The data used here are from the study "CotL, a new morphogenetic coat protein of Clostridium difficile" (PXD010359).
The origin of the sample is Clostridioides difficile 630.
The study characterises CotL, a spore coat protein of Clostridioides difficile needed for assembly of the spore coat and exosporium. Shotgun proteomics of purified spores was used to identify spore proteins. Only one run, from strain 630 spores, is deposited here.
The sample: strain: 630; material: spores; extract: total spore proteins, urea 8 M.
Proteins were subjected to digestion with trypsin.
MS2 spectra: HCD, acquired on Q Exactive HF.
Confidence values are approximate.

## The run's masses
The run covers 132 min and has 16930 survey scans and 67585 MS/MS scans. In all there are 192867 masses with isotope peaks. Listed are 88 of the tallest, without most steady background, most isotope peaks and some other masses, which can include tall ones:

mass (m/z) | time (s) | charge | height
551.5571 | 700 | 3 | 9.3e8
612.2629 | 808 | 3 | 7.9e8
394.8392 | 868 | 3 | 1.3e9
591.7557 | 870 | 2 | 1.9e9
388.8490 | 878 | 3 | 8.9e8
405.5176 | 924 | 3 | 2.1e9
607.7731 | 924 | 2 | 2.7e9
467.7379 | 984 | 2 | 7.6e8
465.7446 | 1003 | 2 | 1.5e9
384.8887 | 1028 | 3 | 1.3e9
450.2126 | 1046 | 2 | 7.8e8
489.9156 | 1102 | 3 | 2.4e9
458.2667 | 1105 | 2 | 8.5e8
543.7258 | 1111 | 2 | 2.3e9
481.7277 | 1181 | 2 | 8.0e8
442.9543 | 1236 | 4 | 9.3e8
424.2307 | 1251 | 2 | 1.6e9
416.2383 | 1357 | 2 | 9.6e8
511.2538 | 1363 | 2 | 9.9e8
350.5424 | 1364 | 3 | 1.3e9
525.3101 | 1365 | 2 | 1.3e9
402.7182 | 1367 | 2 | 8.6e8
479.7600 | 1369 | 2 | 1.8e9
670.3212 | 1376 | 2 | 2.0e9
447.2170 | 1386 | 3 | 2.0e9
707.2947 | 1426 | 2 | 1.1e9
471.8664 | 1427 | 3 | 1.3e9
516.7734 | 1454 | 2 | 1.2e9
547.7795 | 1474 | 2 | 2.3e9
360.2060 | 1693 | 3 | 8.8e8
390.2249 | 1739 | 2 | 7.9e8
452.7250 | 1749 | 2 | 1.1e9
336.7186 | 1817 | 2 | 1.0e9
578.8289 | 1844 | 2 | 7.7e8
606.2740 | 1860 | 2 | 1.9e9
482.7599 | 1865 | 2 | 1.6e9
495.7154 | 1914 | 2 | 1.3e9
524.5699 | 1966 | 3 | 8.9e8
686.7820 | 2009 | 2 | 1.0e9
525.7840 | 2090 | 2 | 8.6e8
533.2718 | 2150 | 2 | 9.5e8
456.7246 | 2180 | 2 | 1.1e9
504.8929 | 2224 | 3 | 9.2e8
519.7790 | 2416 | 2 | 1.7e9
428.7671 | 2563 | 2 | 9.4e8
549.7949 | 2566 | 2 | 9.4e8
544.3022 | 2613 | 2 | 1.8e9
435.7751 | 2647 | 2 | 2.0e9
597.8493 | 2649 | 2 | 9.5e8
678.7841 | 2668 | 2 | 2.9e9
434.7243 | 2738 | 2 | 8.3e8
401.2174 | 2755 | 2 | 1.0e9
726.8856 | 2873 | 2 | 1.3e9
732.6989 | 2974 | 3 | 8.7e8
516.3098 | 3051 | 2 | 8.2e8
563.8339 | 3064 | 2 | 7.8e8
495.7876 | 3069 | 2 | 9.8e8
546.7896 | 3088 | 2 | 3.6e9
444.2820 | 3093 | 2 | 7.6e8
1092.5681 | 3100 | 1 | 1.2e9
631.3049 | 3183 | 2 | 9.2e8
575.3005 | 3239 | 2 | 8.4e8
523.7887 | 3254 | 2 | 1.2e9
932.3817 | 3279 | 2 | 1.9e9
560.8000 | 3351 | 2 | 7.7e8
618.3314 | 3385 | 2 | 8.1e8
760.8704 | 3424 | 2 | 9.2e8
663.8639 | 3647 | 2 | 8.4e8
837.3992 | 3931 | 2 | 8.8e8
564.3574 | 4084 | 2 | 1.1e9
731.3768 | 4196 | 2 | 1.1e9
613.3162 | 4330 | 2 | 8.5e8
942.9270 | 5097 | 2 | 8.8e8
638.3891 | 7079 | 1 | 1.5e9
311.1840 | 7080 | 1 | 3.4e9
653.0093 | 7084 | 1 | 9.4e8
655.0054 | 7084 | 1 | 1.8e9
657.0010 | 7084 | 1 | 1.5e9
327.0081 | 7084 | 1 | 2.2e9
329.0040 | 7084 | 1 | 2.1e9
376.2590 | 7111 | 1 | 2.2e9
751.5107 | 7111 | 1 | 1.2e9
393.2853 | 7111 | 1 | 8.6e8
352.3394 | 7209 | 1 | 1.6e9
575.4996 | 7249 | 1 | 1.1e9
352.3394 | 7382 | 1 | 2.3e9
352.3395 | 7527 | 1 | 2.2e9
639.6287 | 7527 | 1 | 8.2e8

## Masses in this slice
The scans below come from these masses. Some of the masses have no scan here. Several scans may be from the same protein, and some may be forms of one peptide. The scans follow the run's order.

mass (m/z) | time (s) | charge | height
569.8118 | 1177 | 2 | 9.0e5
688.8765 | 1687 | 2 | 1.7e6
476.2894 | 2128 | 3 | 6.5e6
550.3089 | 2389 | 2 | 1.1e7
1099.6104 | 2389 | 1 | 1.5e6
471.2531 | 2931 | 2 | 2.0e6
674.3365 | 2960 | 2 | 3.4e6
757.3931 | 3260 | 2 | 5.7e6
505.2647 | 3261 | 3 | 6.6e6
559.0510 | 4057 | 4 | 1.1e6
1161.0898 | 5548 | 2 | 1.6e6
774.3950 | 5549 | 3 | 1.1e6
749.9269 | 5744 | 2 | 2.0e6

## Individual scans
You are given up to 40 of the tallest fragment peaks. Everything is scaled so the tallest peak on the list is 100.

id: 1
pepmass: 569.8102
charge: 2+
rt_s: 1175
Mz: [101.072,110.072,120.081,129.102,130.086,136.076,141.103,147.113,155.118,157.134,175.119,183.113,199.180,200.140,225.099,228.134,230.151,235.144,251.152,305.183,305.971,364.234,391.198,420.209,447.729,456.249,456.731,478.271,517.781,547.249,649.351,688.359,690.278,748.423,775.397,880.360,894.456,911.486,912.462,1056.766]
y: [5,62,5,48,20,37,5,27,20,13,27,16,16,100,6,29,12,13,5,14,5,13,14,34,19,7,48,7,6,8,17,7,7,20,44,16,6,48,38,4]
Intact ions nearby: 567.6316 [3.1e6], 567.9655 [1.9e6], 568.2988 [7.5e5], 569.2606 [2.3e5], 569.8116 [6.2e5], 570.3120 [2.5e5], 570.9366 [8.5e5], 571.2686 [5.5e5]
Leading candidate: NIYVTKDGTK, probability 0.90
Source protein: Cell surface protein cwp66 (cwp66, Q183M7)
Fragment matches:
147.11 → y1
305.18 → y3
420.21 → y4
649.35 → y6
748.42 → y7
911.49 → y8
456.25 → y8^2
228.13 → b2
391.20 → b3
129.10 → y1-H2O
130.09 → y1-NH3
230.15 → y2-H2O
894.46 → y8-NH3
447.73 → y8-NH3^2
200.14 → a2
136.08 → imm. Y

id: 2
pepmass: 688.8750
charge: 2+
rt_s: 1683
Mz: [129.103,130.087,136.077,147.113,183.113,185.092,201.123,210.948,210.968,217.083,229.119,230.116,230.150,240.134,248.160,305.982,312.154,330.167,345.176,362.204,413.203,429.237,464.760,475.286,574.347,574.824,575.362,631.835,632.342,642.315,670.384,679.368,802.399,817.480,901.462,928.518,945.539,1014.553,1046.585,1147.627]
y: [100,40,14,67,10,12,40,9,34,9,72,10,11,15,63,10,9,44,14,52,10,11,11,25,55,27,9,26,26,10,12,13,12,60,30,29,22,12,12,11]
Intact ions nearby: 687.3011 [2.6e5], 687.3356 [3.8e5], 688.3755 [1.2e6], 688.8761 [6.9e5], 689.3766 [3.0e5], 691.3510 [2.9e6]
Leading candidate: LDTTQKDVLNTK with an M+1 precursor, probability 0.99
Source protein: Cell surface protein cwp66 (cwp66, Q183M7)
Fragment matches:
147.11 → y1
248.16 → y2
362.20 → y3
475.29 → y4
817.48 → y7
945.54 → y8
1046.59 → y9
1147.63 → y10
631.84 → y11^2
229.12 → b2
330.17 → b3
802.40 → b7
901.46 → b8
1014.55 → b9
129.10 → y1-H2O
130.09 → y1-NH3
230.15 → y2-H2O
345.18 → y3-NH3
928.52 → y8-NH3
464.76 → y8-NH3^2
312.15 → b3-H2O
413.20 → b4-H2O
201.12 → a2
679.37 → p-H2O^2
217.08 → internal DT
230.12 → internal TQ
632.34 → y11^2 M+1

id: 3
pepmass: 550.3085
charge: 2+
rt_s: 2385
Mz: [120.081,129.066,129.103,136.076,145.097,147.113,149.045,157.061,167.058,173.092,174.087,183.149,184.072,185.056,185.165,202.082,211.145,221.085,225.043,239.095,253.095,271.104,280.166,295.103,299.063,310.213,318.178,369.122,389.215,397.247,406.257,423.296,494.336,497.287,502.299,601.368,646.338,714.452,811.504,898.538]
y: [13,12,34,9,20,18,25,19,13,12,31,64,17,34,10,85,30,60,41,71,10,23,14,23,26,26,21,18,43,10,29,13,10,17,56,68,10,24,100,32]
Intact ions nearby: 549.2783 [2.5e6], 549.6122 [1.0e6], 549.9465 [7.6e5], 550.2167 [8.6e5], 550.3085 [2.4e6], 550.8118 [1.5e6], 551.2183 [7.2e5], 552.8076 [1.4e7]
Leading candidate: NSSPIVLAGNK, probability 0.99
Source protein: Cell surface protein cwp66 (cwp66, Q183M7)
Fragment matches:
147.11 → y1
318.18 → y3
389.22 → y4
502.30 → y5
601.37 → y6
714.45 → y7
811.50 → y8
406.26 → y8^2
898.54 → y9
202.08 → b2
129.10 → y1-H2O
184.07 → b2-H2O
185.06 → b2-NH3
271.10 → b3-H2O
174.09 → a2
129.07 → internal AG
183.15 → internal PI-CO
211.15 → internal PI
310.21 → internal PIV
397.25 → internal SPIV
423.30 → internal PIVL
494.34 → internal PIVLA

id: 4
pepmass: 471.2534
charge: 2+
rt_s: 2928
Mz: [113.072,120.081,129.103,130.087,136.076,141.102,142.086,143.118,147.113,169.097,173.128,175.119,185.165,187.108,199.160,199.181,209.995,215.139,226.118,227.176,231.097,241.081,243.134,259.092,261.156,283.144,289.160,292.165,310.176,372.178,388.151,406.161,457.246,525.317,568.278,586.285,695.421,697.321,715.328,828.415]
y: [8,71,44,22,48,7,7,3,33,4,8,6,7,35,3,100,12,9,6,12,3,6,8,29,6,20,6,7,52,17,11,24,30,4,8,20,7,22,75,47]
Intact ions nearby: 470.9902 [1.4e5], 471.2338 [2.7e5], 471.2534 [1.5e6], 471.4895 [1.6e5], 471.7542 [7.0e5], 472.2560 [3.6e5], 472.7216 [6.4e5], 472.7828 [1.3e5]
Leading candidate: IIEEFYK, probability 0.98
Source protein: Cell surface protein cwp66 (cwp66, Q183M7)
Fragment matches:
147.11 → y1
310.18 → y2
457.25 → y3
586.29 → y4
715.33 → y5
828.42 → y6
227.18 → b2
129.10 → y1-H2O
130.09 → y1-NH3
292.17 → y2-H2O
568.28 → y4-H2O
697.32 → y5-H2O
199.18 → a2
215.14 → internal IE-CO
231.10 → internal EE-CO
241.08 → internal EE-H2O
243.13 → internal IE
259.09 → internal EE
372.18 → internal IEE
388.15 → internal EEF-H2O
406.16 → internal EEF
120.08 → imm. F
136.08 → imm. Y

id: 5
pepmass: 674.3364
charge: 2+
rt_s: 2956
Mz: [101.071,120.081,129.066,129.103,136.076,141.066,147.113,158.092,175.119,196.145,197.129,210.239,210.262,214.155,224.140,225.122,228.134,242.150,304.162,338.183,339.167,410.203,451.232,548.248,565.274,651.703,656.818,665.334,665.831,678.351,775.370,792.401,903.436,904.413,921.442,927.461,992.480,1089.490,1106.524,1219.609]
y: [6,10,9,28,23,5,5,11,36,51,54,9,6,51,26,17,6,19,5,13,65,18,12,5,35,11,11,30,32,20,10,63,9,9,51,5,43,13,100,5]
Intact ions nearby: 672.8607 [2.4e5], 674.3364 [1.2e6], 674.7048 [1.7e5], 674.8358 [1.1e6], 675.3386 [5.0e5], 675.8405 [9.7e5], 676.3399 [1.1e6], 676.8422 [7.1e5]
Leading candidate: QLNAENINFER, probability 0.99
Source protein: Cell surface protein cwp66 (cwp66, Q183M7)
Fragment matches:
175.12 → y1
304.16 → y2
451.23 → y3
565.27 → y4
678.35 → y5
792.40 → y6
921.44 → y7
992.48 → y8
1106.52 → y9
1219.61 → y10
242.15 → b2
158.09 → y1-NH3
548.25 → y4-NH3
775.37 → y6-NH3
903.44 → y7-H2O
904.41 → y7-NH3
1089.49 → y9-NH3
224.14 → b2-H2O
225.12 → b2-NH3
338.18 → b3-H2O
339.17 → b3-NH3
410.20 → b4-NH3
101.07 → a1
214.16 → a2
665.33 → p-H2O^2
228.13 → internal LN
120.08 → imm. F
665.83 → p-H2O^2 M+1

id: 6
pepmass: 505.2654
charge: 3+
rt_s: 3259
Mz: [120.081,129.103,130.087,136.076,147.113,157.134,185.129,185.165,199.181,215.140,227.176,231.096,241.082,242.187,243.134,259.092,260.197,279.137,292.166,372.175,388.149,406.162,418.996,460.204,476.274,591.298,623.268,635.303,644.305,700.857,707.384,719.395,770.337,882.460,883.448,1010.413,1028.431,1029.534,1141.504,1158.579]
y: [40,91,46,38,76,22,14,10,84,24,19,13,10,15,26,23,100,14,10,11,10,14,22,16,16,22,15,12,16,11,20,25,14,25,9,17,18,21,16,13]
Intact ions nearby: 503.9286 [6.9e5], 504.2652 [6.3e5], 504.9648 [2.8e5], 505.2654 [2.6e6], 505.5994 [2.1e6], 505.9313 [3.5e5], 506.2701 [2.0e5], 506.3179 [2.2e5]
Against scan 4, this peptide measures about 572.28 Da heavier. Recurring here: scan 4's b2 and y1. Moved by the same mass: that scan's y2 to 882.46 (y7 here), y3 to 1029.53 (y8 here), y4 to 1158.58 (y9 here).
Leading candidate: IIEEFYKDTDIK, probability 0.99
Source protein: Cell surface protein cwp66 (cwp66, Q183M7)
Fragment matches:
147.11 → y1
260.20 → y2
476.27 → y4
591.30 → y5
719.40 → y6
882.46 → y7
1029.53 → y8
1158.58 → y9
644.31 → y10^2
700.86 → y11^2
227.18 → b2
129.10 → y1-H2O
130.09 → y1-NH3
242.19 → y2-H2O
635.30 → y10-H2O^2
199.18 → a2
215.14 → internal IE-CO
241.08 → internal EE-H2O
243.13 → internal IE
259.09 → internal EE
292.17 → internal YK
372.18 → internal IEE
388.15 → internal EEF-H2O
406.16 → internal EEF
460.20 → internal KDTD
120.08 → imm. F
136.08 → imm. Y

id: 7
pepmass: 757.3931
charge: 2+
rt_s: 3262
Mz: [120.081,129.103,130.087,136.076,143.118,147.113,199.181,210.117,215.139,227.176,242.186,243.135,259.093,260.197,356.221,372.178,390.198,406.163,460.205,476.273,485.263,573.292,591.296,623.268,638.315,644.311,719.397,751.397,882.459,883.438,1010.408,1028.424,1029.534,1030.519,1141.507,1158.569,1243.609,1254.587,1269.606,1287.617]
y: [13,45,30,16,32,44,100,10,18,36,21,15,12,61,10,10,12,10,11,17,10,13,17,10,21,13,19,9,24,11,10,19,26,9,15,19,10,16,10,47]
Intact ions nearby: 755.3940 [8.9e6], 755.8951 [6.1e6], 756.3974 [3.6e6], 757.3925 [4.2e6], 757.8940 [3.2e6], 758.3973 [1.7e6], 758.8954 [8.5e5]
Same neutral mass as scan 6, at another charge and at about the same time. Recurring here: that scan's y2, y4, y5, y6, y7, y8, y9 and y10^2.
Leading candidate: IIEEFYKDTDIK, probability 0.99
Source protein: Cell surface protein cwp66 (cwp66, Q183M7)
Fragment matches:
147.11 → y1
260.20 → y2
476.27 → y4
591.30 → y5
719.40 → y6
882.46 → y7
1029.53 → y8
1158.57 → y9
1287.62 → y10
644.31 → y10^2
227.18 → b2
356.22 → b3
485.26 → b4
1254.59 → b10
129.10 → y1-H2O
130.09 → y1-NH3
242.19 → y2-H2O
573.29 → y5-H2O
1269.61 → y10-H2O
199.18 → a2
215.14 → internal IE-CO
243.14 → internal IE
259.09 → internal EE
372.18 → internal IEE
406.16 → internal EEF
460.21 → internal KDTD
120.08 → imm. F
136.08 → imm. Y

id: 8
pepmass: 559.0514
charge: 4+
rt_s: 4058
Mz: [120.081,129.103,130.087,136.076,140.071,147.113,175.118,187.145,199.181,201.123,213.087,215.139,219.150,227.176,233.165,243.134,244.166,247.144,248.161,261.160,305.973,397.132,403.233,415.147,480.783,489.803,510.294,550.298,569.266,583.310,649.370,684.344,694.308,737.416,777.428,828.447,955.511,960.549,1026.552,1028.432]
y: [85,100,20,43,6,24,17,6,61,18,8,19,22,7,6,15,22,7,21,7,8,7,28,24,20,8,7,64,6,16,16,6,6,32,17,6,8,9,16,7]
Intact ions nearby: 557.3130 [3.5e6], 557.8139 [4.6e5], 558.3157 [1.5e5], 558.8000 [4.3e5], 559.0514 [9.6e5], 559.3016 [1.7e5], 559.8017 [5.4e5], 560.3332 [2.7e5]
Leading candidate: IIEEFYKDTDIKNIYVTK with an M+1 precursor, probability 0.90
Source protein: Cell surface protein cwp66 (cwp66, Q183M7)
Fragment matches:
147.11 → y1
248.16 → y2
510.29 → y4
737.42 → y6
489.80 → y8^2
583.31 → y14^3
227.18 → b2
684.34 → b11^2
129.10 → y1-H2O
130.09 → y1-NH3
199.18 → a2
201.12 → internal VT
215.14 → internal IE-CO
243.13 → internal IE
120.08 → imm. F
136.08 → imm. Y

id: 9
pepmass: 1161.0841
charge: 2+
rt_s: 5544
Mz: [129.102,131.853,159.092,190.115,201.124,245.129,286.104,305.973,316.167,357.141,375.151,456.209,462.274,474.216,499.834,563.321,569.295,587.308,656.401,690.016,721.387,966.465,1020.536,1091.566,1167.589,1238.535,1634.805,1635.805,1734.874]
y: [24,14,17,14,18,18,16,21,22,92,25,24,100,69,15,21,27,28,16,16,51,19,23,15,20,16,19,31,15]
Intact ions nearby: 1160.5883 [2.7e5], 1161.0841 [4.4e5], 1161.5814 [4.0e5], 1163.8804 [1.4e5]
Leading candidate: SESAVLVNDNSIADALSATPFAK with an M+1 precursor, probability 0.45; alternatively SDTAVLVNDNSIADALSATPFAK with an M+1 precursor, probability 0.25; alternatively SESAVLVN(+0.98)DNSIADALSATPFAK, probability 0.10; alternatively SESAVLVNDN(+0.98)SIADALSATPFAK, probability 0.05
Source protein: Cell surface protein cwp66 (cwp66, Q183M7), if the peptide is right
Fragment matches (top candidate):
462.27 → y4
563.32 → y5
721.39 → y7
1020.54 → y10
1091.57 → y11
1634.81 → y16
375.15 → b4
474.22 → b5
587.31 → b6
129.10 → y1-H2O
201.12 → y2-NH3
286.10 → b3-H2O
357.14 → b4-H2O
456.21 → b5-H2O
569.30 → b6-H2O
245.13 → internal PF
316.17 → internal PFA
1635.81 → y16 M+1

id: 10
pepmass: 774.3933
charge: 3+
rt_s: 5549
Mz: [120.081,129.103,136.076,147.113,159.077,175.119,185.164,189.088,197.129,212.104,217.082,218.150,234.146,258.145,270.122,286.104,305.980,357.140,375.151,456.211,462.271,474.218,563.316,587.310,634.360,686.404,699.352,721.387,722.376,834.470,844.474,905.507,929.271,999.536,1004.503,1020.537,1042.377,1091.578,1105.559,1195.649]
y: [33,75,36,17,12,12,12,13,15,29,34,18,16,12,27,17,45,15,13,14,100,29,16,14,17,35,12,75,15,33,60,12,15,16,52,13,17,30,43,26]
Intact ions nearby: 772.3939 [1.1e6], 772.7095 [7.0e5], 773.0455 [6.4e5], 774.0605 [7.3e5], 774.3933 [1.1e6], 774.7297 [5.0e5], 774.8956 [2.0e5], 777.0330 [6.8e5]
Leading candidate: SESAVLVNDNSIADALSATPFAK with an M+1 precursor, probability 0.90
Source protein: Cell surface protein cwp66 (cwp66, Q183M7)
Fragment matches:
147.11 → y1
218.15 → y2
462.27 → y4
563.32 → y5
634.36 → y6
721.39 → y7
834.47 → y8
905.51 → y9
1020.54 → y10
1091.58 → y11
217.08 → b2
375.15 → b4
474.22 → b5
587.31 → b6
129.10 → y1-H2O
286.10 → b3-H2O
357.14 → b4-H2O
456.21 → b5-H2O
189.09 → a2
159.08 → internal SA
258.15 → internal SAV
120.08 → imm. F

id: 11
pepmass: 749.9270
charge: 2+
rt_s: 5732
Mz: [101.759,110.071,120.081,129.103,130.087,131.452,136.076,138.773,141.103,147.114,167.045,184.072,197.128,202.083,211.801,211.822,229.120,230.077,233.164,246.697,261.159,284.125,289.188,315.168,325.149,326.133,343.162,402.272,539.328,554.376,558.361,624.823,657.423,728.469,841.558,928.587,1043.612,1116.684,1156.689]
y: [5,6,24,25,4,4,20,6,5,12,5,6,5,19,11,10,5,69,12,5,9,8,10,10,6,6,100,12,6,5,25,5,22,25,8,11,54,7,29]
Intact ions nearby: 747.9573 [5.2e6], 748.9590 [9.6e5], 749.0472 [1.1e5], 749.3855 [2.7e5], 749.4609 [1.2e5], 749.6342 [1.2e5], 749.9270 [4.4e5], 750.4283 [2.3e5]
Leading candidate: NDLIDSLAVGVLAAK, probability 0.99
Source protein: Cell surface protein cwp66 (cwp66, Q183M7)
Fragment matches:
147.11 → y1
289.19 → y3
402.27 → y4
558.36 → y6
657.42 → y7
728.47 → y8
841.56 → y9
928.59 → y10
1043.61 → y11
1156.69 → y12
230.08 → b2
343.16 → b3
129.10 → y1-H2O
130.09 → y1-NH3
325.15 → b3-H2O
326.13 → b3-NH3
202.08 → a2
315.17 → a3
229.12 → internal DL

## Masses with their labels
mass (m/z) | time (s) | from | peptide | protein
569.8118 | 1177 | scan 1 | NIYVTKDGTK | cwp66
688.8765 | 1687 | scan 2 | LDTTQKDVLNTK with an M+1 precursor | cwp66
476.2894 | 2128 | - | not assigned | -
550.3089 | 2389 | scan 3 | NSSPIVLAGNK | cwp66
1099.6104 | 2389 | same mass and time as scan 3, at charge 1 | NSSPIVLAGNK | cwp66
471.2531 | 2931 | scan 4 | IIEEFYK | cwp66
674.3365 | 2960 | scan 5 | QLNAENINFER | cwp66
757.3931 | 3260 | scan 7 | IIEEFYKDTDIK | cwp66
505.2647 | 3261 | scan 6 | IIEEFYKDTDIK | cwp66
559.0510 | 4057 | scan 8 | IIEEFYKDTDIKNIYVTK with an M+1 precursor | cwp66
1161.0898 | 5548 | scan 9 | SESAVLVNDNSIADALSATPFAK with an M+1 precursor (only a guess) | cwp66, if the peptide is right
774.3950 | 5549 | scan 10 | SESAVLVNDNSIADALSATPFAK with an M+1 precursor | cwp66
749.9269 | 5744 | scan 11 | NDLIDSLAVGVLAAK | cwp66

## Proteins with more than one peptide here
- Scans 1, 2, 3, 4, 5, 6, 7, 8, 10 and 11: 9 peptides of Cell surface protein cwp66 (cwp66, Q183M7). These scans cover residues 53-75, 121-131, 242-263 and 266-303 of its 610 residues. Scan 9 may belong here too.